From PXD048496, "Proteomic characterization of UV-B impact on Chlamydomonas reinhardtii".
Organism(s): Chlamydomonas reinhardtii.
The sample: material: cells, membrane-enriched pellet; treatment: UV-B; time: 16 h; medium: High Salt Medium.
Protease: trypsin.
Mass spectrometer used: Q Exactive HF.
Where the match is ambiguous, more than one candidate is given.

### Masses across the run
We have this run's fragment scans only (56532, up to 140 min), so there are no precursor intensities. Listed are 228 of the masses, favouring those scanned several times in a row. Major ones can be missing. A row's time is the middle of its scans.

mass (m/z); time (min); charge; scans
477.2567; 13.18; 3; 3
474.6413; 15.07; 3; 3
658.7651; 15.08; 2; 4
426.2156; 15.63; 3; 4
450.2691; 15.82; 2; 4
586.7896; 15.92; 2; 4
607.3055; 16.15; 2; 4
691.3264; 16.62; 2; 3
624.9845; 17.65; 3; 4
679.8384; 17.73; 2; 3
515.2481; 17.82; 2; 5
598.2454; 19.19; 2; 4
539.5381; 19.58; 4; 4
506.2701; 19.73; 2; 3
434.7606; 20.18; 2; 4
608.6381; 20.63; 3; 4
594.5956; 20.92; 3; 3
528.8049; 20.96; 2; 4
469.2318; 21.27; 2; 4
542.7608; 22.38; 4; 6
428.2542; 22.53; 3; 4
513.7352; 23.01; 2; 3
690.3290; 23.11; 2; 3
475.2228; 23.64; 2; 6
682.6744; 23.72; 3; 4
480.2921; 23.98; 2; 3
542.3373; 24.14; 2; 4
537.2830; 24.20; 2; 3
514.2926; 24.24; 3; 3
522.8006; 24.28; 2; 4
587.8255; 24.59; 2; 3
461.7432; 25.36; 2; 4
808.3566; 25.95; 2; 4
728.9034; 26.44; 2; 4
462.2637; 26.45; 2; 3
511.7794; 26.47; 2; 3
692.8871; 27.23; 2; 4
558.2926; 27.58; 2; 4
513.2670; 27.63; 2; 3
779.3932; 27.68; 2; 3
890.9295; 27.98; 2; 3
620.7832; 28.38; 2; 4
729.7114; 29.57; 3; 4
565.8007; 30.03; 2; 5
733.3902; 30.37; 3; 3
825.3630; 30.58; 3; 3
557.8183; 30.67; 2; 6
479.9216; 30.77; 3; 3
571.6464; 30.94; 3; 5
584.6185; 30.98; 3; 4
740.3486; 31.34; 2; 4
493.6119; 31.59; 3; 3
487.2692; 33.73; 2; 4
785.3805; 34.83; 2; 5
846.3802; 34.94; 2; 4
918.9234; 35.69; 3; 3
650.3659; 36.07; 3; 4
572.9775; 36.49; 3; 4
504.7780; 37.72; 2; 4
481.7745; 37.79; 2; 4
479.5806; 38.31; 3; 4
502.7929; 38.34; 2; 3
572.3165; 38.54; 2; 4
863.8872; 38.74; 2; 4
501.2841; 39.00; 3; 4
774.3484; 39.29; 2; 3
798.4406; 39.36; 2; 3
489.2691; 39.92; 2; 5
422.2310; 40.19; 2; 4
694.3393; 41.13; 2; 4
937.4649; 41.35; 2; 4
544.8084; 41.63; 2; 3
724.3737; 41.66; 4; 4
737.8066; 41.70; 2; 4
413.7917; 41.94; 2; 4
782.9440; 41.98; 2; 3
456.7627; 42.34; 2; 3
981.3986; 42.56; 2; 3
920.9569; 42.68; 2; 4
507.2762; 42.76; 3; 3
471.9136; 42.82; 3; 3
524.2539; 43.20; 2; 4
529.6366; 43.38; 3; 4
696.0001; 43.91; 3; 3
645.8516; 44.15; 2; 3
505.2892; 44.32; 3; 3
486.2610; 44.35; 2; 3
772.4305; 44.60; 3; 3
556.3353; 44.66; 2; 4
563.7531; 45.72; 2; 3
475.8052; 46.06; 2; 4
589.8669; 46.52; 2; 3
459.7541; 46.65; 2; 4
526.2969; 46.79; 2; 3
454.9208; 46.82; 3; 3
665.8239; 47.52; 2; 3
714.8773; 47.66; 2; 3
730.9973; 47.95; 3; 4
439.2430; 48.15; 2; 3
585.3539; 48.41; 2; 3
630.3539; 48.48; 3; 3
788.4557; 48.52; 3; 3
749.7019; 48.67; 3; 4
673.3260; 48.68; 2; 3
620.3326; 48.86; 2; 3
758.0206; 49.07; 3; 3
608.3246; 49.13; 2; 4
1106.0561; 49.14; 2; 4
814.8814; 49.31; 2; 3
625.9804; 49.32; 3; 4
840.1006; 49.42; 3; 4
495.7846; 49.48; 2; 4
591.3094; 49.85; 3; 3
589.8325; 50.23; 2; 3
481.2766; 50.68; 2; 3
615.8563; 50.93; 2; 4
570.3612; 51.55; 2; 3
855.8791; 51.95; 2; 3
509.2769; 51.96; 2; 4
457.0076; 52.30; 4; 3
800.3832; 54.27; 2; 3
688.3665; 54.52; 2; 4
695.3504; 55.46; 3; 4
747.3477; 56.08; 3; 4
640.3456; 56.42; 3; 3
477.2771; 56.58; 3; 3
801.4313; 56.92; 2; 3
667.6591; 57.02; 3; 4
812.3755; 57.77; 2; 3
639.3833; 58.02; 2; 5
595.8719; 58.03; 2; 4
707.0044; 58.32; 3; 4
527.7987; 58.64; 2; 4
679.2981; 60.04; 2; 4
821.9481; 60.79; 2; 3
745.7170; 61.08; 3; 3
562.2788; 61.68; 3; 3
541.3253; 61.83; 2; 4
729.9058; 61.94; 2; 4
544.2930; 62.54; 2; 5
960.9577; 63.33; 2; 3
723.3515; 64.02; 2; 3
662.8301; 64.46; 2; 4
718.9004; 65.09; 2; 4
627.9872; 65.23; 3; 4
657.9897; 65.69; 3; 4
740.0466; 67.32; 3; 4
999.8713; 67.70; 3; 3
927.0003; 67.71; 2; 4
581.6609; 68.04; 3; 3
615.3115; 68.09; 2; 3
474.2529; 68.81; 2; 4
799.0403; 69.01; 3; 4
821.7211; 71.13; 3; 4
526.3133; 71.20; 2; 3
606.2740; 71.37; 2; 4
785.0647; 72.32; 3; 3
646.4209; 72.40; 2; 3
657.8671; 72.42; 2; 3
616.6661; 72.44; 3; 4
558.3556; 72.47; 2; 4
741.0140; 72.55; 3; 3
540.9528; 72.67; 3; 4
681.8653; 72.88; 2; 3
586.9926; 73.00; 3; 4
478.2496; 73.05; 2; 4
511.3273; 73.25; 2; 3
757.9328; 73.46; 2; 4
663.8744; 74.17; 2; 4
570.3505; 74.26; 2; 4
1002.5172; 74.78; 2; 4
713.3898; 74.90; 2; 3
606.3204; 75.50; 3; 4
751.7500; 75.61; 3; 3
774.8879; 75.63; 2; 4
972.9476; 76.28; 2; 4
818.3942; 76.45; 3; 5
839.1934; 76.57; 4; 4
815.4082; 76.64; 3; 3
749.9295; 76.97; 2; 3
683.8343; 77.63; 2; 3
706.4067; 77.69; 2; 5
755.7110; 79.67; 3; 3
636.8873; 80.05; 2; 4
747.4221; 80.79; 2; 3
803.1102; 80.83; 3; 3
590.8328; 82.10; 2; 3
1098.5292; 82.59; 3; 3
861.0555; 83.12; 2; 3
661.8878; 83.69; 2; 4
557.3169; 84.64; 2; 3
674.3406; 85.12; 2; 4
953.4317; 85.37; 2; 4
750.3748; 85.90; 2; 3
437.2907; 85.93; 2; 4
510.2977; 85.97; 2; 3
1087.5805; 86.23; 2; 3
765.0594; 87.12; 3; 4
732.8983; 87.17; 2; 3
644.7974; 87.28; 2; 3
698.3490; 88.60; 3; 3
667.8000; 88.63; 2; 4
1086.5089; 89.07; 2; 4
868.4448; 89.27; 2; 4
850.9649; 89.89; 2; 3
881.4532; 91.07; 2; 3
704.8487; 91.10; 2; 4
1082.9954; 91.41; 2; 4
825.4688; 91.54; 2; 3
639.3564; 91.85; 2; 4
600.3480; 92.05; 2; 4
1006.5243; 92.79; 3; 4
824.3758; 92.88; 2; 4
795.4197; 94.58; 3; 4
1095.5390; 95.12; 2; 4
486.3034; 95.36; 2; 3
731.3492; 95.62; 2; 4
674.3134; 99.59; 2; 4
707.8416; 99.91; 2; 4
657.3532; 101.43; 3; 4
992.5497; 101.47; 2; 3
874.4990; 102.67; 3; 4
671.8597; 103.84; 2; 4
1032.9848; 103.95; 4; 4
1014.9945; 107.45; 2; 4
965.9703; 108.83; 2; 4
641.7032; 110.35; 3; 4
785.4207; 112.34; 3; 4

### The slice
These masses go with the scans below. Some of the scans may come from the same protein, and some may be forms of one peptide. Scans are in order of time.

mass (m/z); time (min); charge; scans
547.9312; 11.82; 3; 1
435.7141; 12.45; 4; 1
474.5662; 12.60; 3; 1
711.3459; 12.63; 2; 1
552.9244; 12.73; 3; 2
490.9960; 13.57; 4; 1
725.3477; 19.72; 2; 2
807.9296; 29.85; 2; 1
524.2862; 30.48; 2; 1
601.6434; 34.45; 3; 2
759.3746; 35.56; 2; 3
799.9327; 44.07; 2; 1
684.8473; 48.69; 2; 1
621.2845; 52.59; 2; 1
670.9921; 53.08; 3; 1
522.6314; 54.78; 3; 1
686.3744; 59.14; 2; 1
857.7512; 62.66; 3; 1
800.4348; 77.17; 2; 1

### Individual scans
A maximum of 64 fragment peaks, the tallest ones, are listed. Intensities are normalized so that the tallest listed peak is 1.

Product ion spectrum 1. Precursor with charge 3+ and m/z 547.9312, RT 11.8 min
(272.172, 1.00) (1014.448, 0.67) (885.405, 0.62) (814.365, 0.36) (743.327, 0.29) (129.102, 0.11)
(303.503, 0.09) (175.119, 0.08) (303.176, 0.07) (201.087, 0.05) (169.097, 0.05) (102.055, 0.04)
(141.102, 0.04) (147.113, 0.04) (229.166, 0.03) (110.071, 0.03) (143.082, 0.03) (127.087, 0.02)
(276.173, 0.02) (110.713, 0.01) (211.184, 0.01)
Identified fragments: y1 at 175.119 | y2 at 272.172 | b2 at 143.082 | b8 at 814.365 | b9 at 885.405 | b10 at 1014.448 | internal AE at 201.087 | immonium E at 102.055
Rank 1: AAEARGEEAEAAVDPR - 90%
Source protein: 26S proteasome non-ATPase regulatory subunit 1 homolog (CHLRE_17g727950v5, A0A2K3CQS9)

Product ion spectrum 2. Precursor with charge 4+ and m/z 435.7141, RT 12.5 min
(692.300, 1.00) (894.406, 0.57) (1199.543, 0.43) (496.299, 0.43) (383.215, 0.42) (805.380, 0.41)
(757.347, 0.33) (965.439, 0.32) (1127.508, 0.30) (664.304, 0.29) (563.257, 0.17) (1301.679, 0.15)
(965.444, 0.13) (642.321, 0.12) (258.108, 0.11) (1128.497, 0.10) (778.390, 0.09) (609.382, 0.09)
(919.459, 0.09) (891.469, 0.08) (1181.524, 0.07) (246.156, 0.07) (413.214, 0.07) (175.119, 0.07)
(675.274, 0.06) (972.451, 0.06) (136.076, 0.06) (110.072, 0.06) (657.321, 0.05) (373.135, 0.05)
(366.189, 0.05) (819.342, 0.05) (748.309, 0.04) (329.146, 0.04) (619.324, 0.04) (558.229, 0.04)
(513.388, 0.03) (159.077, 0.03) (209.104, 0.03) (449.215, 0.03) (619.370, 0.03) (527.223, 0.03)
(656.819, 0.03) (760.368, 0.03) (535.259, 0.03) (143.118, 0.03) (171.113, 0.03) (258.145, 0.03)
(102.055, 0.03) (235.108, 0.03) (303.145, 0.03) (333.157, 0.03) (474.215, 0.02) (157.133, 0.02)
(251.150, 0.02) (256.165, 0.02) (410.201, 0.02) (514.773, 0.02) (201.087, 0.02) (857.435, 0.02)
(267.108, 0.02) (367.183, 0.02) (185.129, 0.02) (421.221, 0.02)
Identified fragments: y3 at 413.214 | y5 at 642.321 | y6 at 757.347 | y7 at 894.406 | y8 at 965.444 | y9 at 1128.497 | y10 at 1199.543 | y11^2 at 656.819 | b2 at 171.113 | y2-H2O at 258.145 | y8-H2O^2 at 474.215 | y10-H2O at 1181.524 | b5-H2O at 410.201 | a2 at 143.118 | internal ALA at 256.165 | internal AGE at 258.108 | internal AGEA at 329.146 | immonium E at 102.055 | immonium H at 110.072 | immonium Y at 136.076
Rank 1: VAGEALAYAHDTQHEK - 99%
Source protein: 26S proteasome non-ATPase regulatory subunit 1 homolog (CHLRE_17g727950v5, A0A2K3CQS9)

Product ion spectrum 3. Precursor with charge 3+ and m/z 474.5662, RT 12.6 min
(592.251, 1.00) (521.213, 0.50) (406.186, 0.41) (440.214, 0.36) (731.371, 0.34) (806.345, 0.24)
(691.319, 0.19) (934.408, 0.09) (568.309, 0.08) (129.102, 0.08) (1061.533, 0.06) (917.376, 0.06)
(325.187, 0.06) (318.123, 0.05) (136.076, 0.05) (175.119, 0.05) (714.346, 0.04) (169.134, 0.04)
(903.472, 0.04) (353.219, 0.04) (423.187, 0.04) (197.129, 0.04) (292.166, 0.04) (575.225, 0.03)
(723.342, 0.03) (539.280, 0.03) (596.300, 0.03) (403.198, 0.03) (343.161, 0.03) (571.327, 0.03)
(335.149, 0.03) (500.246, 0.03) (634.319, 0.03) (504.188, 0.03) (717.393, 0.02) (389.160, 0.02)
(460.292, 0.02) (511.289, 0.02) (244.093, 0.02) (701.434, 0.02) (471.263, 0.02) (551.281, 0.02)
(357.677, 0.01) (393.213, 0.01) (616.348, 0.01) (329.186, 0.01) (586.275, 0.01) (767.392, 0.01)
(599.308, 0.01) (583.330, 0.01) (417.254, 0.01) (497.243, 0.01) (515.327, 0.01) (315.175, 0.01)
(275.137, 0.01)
Identified fragments: y1 at 175.119 | y2 at 335.149 | y3 at 406.186 | y4 at 521.213 | y5 at 592.251 | y6 at 691.319 | y7 at 806.345 | y8 at 934.408 | b2 at 292.166 | b5 at 616.348 | b6 at 731.371 | y2-NH3 at 318.123 | y3-NH3 at 389.160 | y4-NH3 at 504.188 | y5-NH3 at 575.225 | y8-NH3 at 917.376 | b2-NH3 at 275.137 | b4-NH3 at 471.263 | b6-NH3 at 714.346 | b6-NH3^2 at 357.677 | b9-NH3^2 at 500.246 | internal PV-CO at 169.134 | internal PV at 197.129 | internal QD at 244.093 | internal PVQ at 325.187 | internal VQD at 343.161 | internal PVQD at 440.214 | internal PVQDV at 539.280 | immonium Y at 136.076
Rank 1: YKPVQDVADAC(cam)R - 99%
Source protein: H(+)-exporting diphosphatase (CHLRE_09g394436v5, A8J0B0)

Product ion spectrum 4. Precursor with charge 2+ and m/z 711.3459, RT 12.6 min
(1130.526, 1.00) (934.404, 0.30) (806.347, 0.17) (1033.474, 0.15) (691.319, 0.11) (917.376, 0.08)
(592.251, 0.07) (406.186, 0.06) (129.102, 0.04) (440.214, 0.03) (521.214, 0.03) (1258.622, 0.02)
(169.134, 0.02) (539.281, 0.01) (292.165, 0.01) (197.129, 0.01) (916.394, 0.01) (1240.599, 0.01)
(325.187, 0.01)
Same neutral mass as scan 3, in a different charge state and at about the same time. The peaks in common include that scan's b2, y3, y4, y5, y6, y7 and y8.
Identified fragments: y3 at 406.186 | y4 at 521.214 | y5 at 592.251 | y6 at 691.319 | y7 at 806.347 | y8 at 934.404 | y9 at 1033.474 | y10 at 1130.526 | y11 at 1258.622 | b2 at 292.165 | y8-H2O at 916.394 | y8-NH3 at 917.376 | internal PV-CO at 169.134 | internal PV at 197.129 | internal PVQ at 325.187 | internal PVQD at 440.214 | internal PVQDV at 539.281
Rank 1: YKPVQDVADAC(cam)R - 99%
Source protein: H(+)-exporting diphosphatase (CHLRE_09g394436v5, A8J0B0)

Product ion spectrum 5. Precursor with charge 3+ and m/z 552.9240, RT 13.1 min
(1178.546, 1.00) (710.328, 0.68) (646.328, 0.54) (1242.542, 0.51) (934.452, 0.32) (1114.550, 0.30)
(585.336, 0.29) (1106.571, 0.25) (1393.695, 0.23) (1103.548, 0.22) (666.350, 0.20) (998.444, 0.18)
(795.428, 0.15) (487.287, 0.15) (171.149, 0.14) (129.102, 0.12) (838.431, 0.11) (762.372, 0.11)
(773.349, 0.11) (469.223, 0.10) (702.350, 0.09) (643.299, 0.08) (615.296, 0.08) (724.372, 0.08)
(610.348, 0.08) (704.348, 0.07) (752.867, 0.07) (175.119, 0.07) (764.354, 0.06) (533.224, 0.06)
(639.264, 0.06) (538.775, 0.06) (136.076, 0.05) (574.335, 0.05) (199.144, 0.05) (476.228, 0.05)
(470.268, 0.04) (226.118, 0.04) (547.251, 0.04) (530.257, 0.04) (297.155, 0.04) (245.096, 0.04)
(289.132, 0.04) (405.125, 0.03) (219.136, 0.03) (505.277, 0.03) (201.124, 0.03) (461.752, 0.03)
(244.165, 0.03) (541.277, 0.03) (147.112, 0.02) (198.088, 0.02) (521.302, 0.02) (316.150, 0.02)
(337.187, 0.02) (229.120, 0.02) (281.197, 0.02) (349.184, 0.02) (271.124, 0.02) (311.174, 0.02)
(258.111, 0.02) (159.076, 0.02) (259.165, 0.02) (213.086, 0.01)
Identified fragments: y1 at 175.119 | y6 at 710.328 | y7 at 838.431 | y8 at 998.444 | y10 at 1242.542 | b2 at 199.144 | y6-CH4SO at 646.328 | y8-CH4SO at 934.452 | y10-CH4SO at 1178.546 | a2 at 171.149 | precursor-NH3^3 at 547.251 | internal VTD at 316.150 | internal PM(ox)C(cam) at 405.125 | internal PM(ox)C(cam)K at 533.224
Rank 1: VVTDPM(ox)C(cam)KPFSM(ox)GR - 90%
Source protein: Glycerol-3-phosphate acyltransferase, chloroplastic (CHLRE_02g143000v5, A0A2K3E3Z9)

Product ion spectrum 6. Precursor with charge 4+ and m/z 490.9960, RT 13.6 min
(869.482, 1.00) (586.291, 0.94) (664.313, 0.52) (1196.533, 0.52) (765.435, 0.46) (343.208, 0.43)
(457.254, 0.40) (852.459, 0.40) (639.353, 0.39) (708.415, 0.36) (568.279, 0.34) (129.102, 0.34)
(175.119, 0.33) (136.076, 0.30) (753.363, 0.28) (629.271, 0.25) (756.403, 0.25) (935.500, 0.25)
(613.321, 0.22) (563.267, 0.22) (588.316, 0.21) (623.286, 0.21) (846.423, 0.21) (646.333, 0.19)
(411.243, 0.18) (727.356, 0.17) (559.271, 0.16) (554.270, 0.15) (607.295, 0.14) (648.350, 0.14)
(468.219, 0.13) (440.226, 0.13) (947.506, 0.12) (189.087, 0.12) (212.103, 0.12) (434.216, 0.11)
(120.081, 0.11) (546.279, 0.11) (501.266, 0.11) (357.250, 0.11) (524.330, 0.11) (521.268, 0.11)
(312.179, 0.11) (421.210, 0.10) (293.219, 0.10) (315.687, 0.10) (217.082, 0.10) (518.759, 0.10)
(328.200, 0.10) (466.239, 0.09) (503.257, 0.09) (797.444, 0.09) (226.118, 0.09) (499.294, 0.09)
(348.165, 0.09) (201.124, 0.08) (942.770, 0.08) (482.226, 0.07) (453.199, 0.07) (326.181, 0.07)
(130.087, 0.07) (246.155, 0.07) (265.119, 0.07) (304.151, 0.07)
Identified fragments: y1 at 175.119 | y2 at 246.155 | y3 at 343.208 | y4 at 457.254 | y5 at 586.291 | b4 at 501.266 | b6 at 727.356 | y3-NH3 at 326.181 | y4-NH3 at 440.226 | y5-H2O at 568.279 | b2-H2O at 226.118 | b11-NH3^2 at 623.286 | internal EPEP at 453.199 | immonium Y at 136.076
Rank 1: DKKEPEPSSYTLENPAR - 90%
Source protein: 26S proteasome non-ATPase regulatory subunit 1 homolog (CHLRE_17g727950v5, A0A2K3CQS9)

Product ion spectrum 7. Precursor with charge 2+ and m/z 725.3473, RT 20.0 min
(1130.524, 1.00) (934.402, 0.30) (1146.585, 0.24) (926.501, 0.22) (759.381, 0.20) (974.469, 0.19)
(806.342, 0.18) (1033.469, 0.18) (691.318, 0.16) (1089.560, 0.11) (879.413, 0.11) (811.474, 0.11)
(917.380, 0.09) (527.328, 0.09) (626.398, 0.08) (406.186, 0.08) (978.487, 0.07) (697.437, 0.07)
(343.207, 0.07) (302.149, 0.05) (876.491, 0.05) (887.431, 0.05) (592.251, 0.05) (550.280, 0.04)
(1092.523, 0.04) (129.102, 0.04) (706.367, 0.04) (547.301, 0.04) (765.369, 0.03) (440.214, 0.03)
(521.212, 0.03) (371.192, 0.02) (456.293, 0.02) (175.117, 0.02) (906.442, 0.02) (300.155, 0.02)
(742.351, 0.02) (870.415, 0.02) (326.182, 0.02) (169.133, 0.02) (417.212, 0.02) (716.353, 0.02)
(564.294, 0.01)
Compared with scan 4, the neutral mass is about 28.00 Da heavier. Shared peaks include scan 4's y3, y4, y5, y6, y7, y8, y9 and y10.
Identified fragments: y1 at 175.117 | y3 at 406.186 | y4 at 521.212 | y5 at 592.251 | y6 at 691.318 | y7 at 806.342 | y8 at 934.402 | y9 at 1033.469 | y10 at 1130.524 | b3 at 417.212 | y8-NH3 at 917.380 | b2-H2O at 302.149 | internal PVQD at 440.214
Rank 1: (fo)-YKPVQDVADAC(cam)R - 85%; or something unlisted - 15%
Source protein: H(+)-exporting diphosphatase (CHLRE_09g394436v5, A8J0B0)

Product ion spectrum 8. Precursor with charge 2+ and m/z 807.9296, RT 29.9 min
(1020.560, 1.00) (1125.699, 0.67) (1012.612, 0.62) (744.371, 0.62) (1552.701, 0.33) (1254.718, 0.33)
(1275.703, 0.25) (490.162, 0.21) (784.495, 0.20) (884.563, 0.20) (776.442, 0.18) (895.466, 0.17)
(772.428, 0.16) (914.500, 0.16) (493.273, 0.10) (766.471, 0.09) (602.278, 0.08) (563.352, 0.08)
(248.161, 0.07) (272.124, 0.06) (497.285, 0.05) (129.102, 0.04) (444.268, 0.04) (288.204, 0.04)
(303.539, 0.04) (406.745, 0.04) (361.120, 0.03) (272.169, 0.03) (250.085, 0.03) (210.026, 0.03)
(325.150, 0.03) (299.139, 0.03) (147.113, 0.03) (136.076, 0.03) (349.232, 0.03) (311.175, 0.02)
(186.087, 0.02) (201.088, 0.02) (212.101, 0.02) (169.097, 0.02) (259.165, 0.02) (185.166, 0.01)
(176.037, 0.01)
Identified fragments: y1 at 147.113 | y2 at 248.161 | y7 at 784.495 | y9 at 1012.612 | y10 at 1125.699 | y10^2 at 563.352 | b1 at 176.037 | b3 at 361.120 | b4 at 490.162 | y1-H2O at 129.102
Rank 1: (fo)-M(ox)GQEIEVRPGIITK - 90%
Source protein: Elongation factor Tu, chloroplastic (CHLRE_02g098450v5, A8I232)

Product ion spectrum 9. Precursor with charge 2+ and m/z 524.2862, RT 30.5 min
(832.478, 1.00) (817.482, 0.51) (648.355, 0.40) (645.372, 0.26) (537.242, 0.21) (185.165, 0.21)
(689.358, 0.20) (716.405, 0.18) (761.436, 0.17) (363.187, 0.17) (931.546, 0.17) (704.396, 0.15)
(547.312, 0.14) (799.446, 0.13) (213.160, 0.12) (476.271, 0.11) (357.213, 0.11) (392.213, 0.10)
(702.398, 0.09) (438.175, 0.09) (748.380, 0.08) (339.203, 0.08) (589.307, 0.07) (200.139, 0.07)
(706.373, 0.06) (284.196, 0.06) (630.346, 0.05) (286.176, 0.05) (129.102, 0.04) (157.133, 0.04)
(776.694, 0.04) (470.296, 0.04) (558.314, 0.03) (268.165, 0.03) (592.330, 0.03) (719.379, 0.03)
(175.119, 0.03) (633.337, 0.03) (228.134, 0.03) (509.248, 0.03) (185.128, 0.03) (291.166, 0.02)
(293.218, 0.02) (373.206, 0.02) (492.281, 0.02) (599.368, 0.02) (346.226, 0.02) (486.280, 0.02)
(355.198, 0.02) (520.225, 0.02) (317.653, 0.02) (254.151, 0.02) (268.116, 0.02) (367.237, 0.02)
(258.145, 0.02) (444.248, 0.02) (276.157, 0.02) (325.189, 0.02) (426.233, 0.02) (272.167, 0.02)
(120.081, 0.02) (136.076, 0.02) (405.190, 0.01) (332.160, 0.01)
Identified fragments: y1 at 175.119 | y2 at 272.167 | y5 at 645.372 | y6 at 716.405 | b2 at 185.128 | b3 at 332.160 | y7-CH4SO at 799.446 | b3-CH4SO at 268.165 | b4-CH4SO at 339.203 | a2 at 157.133 | immonium Y at 136.076
Rank 1: ALM(ox)APYLPR - 90%
Source protein: 26S proteasome non-ATPase regulatory subunit 1 homolog (CHLRE_17g727950v5, A0A2K3CQS9)
Probably mixed in: IVAITALSEK, 2+, precursor 522.82. Ions: b2 at 213.160 | y2 at 276.157 | b3 at 284.196 | y3 at 363.187 | y4 at 476.271 | y6 at 648.355 | y7 at 761.436 | y8 at 832.478 | y9 at 931.546

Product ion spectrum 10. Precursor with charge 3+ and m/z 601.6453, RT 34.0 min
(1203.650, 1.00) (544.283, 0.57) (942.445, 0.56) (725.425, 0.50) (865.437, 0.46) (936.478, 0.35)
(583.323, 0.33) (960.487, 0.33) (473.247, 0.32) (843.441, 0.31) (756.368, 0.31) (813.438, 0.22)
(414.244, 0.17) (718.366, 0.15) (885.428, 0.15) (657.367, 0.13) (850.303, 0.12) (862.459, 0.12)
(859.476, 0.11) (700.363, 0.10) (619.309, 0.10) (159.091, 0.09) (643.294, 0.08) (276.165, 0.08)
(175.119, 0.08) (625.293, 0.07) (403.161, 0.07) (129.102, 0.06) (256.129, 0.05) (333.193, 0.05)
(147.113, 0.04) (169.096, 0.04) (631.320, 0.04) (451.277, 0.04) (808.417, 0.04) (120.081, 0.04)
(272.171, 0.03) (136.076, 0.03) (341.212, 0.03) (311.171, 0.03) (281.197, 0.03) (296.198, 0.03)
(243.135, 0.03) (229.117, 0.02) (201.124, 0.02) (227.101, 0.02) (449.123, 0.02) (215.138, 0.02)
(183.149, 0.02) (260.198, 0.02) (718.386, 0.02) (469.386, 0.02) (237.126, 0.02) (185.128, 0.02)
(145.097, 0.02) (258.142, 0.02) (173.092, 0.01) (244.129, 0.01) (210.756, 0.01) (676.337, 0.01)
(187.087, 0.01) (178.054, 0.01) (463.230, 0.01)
Identified fragments: y1 at 175.119 | y5 at 473.247 | y5^2 at 237.126 | y6 at 544.283 | y7 at 657.367 | y8 at 843.441 | y12^2 at 631.320 | b4^2 at 243.135 | b7 at 700.363 | b8 at 813.438 | b9 at 960.487 | internal APS at 256.129 | immonium W at 159.091
Rank 1: KLNEGGTLM(ox)WIAPSGGR - 99%
Source protein: Glycerol-3-phosphate acyltransferase, chloroplastic (CHLRE_02g143000v5, A0A2K3E3Z9)

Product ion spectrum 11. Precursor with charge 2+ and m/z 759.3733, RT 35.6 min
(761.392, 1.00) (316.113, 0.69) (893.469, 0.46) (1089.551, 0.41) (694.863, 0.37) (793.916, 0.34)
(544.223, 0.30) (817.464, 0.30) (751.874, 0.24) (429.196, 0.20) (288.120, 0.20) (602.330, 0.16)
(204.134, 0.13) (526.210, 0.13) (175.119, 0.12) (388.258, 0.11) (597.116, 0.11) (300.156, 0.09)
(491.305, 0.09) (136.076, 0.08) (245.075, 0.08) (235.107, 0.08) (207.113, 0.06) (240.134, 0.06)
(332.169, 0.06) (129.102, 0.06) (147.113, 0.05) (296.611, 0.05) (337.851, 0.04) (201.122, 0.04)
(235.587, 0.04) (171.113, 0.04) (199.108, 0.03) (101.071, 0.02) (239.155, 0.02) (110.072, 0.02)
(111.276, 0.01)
Identified fragments: y1 at 147.113 | y2 at 204.134 | y4 at 388.258 | y12 at 1089.551 | y15^2 at 694.863 | b2 at 245.075 | b3 at 316.113 | b4 at 429.196 | b5 at 544.223 | y1-H2O at 129.102 | b5-H2O at 526.210 | a3 at 288.120 | internal IG at 171.113 | internal DAL at 300.156
Rank 1: (fo)-TDALDAAGNTTAAIGK - 85%; or something unlisted - 15%
Source protein: H(+)-exporting diphosphatase (CHLRE_09g394436v5, A8J0B0)

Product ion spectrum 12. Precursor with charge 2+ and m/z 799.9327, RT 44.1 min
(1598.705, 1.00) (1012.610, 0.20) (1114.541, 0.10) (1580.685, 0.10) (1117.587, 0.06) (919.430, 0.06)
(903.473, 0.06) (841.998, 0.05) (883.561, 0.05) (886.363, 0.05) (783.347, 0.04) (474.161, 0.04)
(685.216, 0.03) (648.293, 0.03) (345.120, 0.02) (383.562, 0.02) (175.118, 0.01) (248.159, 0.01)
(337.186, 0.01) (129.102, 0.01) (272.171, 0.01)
Identified fragments: y2 at 248.159 | y8 at 883.561 | y9 at 1012.610 | b3 at 345.120 | b4 at 474.161 | y1-H2O at 129.102
Rank 1: (fo)-MGQEIEVRPGIITK - 35%; or something unlisted - 65%
Source protein: Elongation factor Tu, chloroplastic (CHLRE_02g098450v5, A8I232), if the peptide is right

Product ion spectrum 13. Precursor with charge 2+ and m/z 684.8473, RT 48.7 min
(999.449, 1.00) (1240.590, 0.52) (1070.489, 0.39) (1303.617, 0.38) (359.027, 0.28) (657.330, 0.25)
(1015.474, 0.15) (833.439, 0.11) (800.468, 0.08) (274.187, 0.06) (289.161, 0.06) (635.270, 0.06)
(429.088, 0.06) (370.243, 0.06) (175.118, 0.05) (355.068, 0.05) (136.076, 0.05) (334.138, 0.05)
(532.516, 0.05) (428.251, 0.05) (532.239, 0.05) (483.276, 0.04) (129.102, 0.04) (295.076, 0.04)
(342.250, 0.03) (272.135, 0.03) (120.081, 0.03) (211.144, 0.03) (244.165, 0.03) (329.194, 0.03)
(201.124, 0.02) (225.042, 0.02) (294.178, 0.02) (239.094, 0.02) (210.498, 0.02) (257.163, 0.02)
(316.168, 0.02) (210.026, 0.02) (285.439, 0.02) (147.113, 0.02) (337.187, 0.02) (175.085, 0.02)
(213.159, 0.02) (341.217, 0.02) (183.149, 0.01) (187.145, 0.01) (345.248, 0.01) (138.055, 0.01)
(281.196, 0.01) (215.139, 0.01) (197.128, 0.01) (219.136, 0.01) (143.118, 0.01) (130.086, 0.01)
Identified fragments: y1 at 175.118 | y8 at 999.449 | y9 at 1070.489 | y11 at 1240.590 | b4 at 370.243 | b3-H2O at 281.196 | a4 at 342.250 | immonium F at 120.081
Rank 1: KGIAPAFMC(cam)AFR - 85%; or something unlisted - 15%
Source protein: H(+)-exporting diphosphatase (CHLRE_09g394436v5, A8J0B0)

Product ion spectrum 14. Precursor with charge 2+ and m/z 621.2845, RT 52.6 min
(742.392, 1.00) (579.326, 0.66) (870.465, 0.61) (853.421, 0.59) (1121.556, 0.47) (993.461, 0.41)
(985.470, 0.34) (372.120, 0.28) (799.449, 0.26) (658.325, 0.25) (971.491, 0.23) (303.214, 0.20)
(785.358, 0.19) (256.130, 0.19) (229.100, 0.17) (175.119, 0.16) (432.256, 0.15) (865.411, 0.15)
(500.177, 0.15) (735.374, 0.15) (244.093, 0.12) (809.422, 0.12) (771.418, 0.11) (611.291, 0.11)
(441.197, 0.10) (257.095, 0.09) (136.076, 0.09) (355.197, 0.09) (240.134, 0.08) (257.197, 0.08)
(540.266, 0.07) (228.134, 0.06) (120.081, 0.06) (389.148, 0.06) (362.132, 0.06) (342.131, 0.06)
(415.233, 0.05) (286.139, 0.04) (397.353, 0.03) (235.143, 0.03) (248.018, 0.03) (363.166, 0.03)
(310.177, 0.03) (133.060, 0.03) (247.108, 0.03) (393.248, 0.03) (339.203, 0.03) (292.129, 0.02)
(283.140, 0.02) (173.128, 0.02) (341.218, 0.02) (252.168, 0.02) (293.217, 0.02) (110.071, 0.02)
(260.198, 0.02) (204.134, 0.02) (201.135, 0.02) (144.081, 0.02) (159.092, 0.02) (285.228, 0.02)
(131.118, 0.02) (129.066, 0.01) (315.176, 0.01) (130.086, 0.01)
Identified fragments: y1 at 175.119 | y2 at 303.214 | y3 at 432.256 | y4 at 579.326 | y5 at 742.392 | y7 at 985.470 | b2 at 257.095 | b3 at 372.120 | b4 at 500.177 | y3-NH3 at 415.233 | y6-NH3 at 853.421 | a2 at 229.100 | internal DQ at 244.093 | internal QY at 292.129 | immonium F at 120.081 | immonium Y at 136.076
Rank 1: C(pyrocam)LDQYFEKR - 75%; or something unlisted - 25%
Source protein: 26S proteasome non-ATPase regulatory subunit 1 homolog (CHLRE_17g727950v5, A0A2K3CQS9), if the peptide is right

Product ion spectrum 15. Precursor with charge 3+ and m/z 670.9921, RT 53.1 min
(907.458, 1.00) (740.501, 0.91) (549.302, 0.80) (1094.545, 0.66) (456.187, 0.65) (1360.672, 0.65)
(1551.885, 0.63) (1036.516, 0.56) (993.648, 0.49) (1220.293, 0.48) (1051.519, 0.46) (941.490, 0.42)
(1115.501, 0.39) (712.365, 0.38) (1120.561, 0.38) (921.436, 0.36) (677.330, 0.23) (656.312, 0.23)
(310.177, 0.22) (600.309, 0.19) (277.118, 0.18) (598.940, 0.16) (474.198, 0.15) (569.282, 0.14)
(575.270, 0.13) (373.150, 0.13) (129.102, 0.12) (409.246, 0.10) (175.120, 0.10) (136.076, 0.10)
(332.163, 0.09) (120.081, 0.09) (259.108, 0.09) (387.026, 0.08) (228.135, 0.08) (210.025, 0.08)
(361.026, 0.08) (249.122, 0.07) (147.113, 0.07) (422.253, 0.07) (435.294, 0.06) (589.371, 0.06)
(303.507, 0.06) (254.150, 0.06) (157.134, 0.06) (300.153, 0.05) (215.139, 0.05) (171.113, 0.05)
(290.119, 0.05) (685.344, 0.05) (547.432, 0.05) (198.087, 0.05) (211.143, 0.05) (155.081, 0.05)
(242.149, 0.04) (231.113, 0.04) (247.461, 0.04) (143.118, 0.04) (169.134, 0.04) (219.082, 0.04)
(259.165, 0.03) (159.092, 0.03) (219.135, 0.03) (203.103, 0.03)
Identified fragments: y1 at 147.113 | y2 at 310.177 | y8 at 907.458 | y9 at 1036.516 | y12^2 at 677.330 | b2 at 259.108 | b3 at 373.150 | b4 at 474.198 | y1-H2O at 129.102 | b4-H2O at 456.187 | a2 at 231.113 | internal IAG at 242.149 | immonium F at 120.081 | immonium Y at 136.076
Rank 1: (pyro)-QFNTIAGLM(ox)EGTARPDYK - 90%
Source protein: H(+)-exporting diphosphatase (CHLRE_09g394436v5, A8J0B0)

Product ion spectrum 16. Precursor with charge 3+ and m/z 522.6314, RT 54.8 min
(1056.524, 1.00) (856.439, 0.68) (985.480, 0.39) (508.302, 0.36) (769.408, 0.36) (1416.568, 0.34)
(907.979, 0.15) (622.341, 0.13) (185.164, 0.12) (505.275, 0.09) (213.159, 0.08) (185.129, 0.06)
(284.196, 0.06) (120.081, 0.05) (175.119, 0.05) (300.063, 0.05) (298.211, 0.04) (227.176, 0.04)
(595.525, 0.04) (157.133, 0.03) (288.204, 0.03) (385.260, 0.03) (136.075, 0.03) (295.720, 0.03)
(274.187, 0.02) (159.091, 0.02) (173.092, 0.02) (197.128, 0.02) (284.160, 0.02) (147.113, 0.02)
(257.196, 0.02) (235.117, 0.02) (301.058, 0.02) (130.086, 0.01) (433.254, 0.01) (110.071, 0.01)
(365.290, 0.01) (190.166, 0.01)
Identified fragments: y1 at 175.119 | y2 at 274.187 | y4 at 508.302 | y5 at 622.341 | y6 at 769.408 | y7 at 856.439 | y8 at 985.480 | y9 at 1056.524 | b2 at 213.159 | b3 at 284.196 | a2 at 185.164 | internal AL-CO at 157.133 | internal AL at 185.129 | internal LL at 227.176 | internal PH at 235.117 | internal ALL at 298.211 | immonium H at 110.071 | immonium F at 120.081
Rank 1: IVALLAESFNPHVR - 99%
Source protein: 26S proteasome non-ATPase regulatory subunit 1 homolog (CHLRE_17g727950v5, A0A2K3CQS9)

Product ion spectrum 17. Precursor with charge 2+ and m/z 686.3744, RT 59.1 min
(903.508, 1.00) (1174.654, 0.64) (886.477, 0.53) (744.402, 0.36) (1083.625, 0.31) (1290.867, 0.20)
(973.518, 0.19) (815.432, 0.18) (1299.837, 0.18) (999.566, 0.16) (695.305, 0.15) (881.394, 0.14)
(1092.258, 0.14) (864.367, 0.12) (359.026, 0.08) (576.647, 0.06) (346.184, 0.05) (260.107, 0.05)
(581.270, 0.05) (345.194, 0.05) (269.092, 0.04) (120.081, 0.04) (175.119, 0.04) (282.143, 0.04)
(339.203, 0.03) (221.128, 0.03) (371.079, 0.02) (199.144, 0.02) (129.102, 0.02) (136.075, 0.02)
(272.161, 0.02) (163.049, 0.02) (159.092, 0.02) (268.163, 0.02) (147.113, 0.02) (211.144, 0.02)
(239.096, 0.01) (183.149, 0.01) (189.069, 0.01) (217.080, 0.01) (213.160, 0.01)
Identified fragments: y1 at 175.119 | y4 at 346.184 | y8 at 744.402 | y9 at 815.432 | y10 at 886.477 | y11 at 999.566 | b2 at 189.069 | b3 at 260.107
Rank 1: MGAIIAAGILDGGGR - 99%
Source protein: 26S proteasome non-ATPase regulatory subunit 1 homolog (CHLRE_17g727950v5, A0A2K3CQS9)

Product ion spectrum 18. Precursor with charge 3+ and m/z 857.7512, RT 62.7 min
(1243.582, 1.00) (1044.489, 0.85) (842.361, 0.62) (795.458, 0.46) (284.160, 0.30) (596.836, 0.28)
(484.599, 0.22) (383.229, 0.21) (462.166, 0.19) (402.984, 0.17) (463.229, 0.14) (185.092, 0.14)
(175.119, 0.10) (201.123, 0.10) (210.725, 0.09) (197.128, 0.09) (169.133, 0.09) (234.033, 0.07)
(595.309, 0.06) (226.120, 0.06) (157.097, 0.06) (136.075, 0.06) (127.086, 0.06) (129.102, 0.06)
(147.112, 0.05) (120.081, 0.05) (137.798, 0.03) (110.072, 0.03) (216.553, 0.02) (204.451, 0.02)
Identified fragments: y1 at 175.119 | y18^2 at 1044.489 | b2 at 185.092 | b3 at 284.160 | b4 at 383.229 | a2 at 157.097 | internal PV-CO at 169.133 | internal PV at 197.128 | internal VT at 201.123 | immonium H at 110.072 | immonium Y at 136.075
Rank 1: SPVVTPDIQIGHGEDAIEM(ox)DLYR - 90%
Source protein: ATP-dependent Clp protease proteolytic subunit (CHLRE_06g299650v5, A8INX1)

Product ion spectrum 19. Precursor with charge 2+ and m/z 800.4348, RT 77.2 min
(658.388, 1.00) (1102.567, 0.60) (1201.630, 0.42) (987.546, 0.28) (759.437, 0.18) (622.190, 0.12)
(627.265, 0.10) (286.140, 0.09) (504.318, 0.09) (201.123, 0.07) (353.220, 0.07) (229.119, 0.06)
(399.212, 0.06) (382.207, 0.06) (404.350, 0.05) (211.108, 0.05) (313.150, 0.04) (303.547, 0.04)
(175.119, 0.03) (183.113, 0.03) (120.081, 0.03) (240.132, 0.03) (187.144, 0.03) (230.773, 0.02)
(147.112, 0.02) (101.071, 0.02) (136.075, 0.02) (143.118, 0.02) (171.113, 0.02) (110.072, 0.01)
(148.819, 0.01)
Identified fragments: y1 at 147.112 | y4 at 504.318 | y6 at 658.388 | y7 at 759.437 | y9 at 987.546 | y10 at 1102.567 | y11 at 1201.630 | b2 at 229.119 | b3 at 286.140 | b2-H2O at 211.108 | a2 at 201.123 | internal GL-CO at 143.118 | internal GL at 171.113 | immonium F at 120.081
Rank 1: EVGLVDDLTPGPFLK - 99%
Source protein: ATP-dependent Clp protease proteolytic subunit (CHLRE_06g299650v5, A8INX1)

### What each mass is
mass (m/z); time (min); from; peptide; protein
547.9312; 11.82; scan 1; AAEARGEEAEAAVDPR; 26S proteasome non-ATPase regulatory subunit 1 homolog (A0A2K3CQS9)
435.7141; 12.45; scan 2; VAGEALAYAHDTQHEK; 26S proteasome non-ATPase regulatory subunit 1 homolog (A0A2K3CQS9)
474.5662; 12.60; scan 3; YKPVQDVADAC(cam)R; H(+)-exporting diphosphatase (A8J0B0)
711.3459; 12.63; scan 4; YKPVQDVADAC(cam)R; H(+)-exporting diphosphatase (A8J0B0)
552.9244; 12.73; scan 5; VVTDPM(ox)C(cam)KPFSM(ox)GR; Glycerol-3-phosphate acyltransferase, chloroplastic (A0A2K3E3Z9)
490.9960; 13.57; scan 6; DKKEPEPSSYTLENPAR; 26S proteasome non-ATPase regulatory subunit 1 homolog (A0A2K3CQS9)
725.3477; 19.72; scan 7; (fo)-YKPVQDVADAC(cam)R; H(+)-exporting diphosphatase (A8J0B0)
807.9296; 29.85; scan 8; (fo)-M(ox)GQEIEVRPGIITK; Elongation factor Tu, chloroplastic (A8I232)
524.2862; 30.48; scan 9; ALM(ox)APYLPR; 26S proteasome non-ATPase regulatory subunit 1 homolog (A0A2K3CQS9)
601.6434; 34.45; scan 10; KLNEGGTLM(ox)WIAPSGGR; Glycerol-3-phosphate acyltransferase, chloroplastic (A0A2K3E3Z9)
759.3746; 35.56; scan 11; (fo)-TDALDAAGNTTAAIGK; H(+)-exporting diphosphatase (A8J0B0)
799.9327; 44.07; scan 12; (fo)-MGQEIEVRPGIITK (only a guess); Elongation factor Tu, chloroplastic (A8I232), if the peptide is right
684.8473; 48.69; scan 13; KGIAPAFMC(cam)AFR; H(+)-exporting diphosphatase (A8J0B0)
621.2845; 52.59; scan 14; C(pyrocam)LDQYFEKR (uncertain); 26S proteasome non-ATPase regulatory subunit 1 homolog (A0A2K3CQS9), if the peptide is right
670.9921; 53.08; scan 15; (pyro)-QFNTIAGLM(ox)EGTARPDYK; H(+)-exporting diphosphatase (A8J0B0)
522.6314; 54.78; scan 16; IVALLAESFNPHVR; 26S proteasome non-ATPase regulatory subunit 1 homolog (A0A2K3CQS9)
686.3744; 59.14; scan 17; MGAIIAAGILDGGGR; 26S proteasome non-ATPase regulatory subunit 1 homolog (A0A2K3CQS9)
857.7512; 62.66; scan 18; SPVVTPDIQIGHGEDAIEM(ox)DLYR; ATP-dependent Clp protease proteolytic subunit (A8INX1)
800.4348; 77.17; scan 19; EVGLVDDLTPGPFLK; ATP-dependent Clp protease proteolytic subunit (A8INX1)

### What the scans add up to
- Scans 1, 2, 6, 9, 16 and 17: 6 peptides of 26S proteasome non-ATPase regulatory subunit 1 homolog (CHLRE_17g727950v5, A0A2K3CQS9). These scans cover residues 117-132, 431-439, 544-559, 652-665, 741-755 and 917-933 of its 1034 residues. Scan 14 may belong here too.
- Scans 3, 4, 7, 11, 13 and 15: 4 peptides of H(+)-exporting diphosphatase (CHLRE_09g394436v5, A8J0B0). These scans cover residues 159-170, 419-430, 515-530 and 602-619 of its 763 residues.
- Scans 5 and 10: 2 peptides of Glycerol-3-phosphate acyltransferase, chloroplastic (CHLRE_02g143000v5, A0A2K3E3Z9). These scans cover residues 213-226 and 261-277 of its 410 residues.
- Scans 18 and 19: 2 peptides of ATP-dependent Clp protease proteolytic subunit (CHLRE_06g299650v5, A8INX1). These scans cover residues 57-79 and 265-279 of its 283 residues.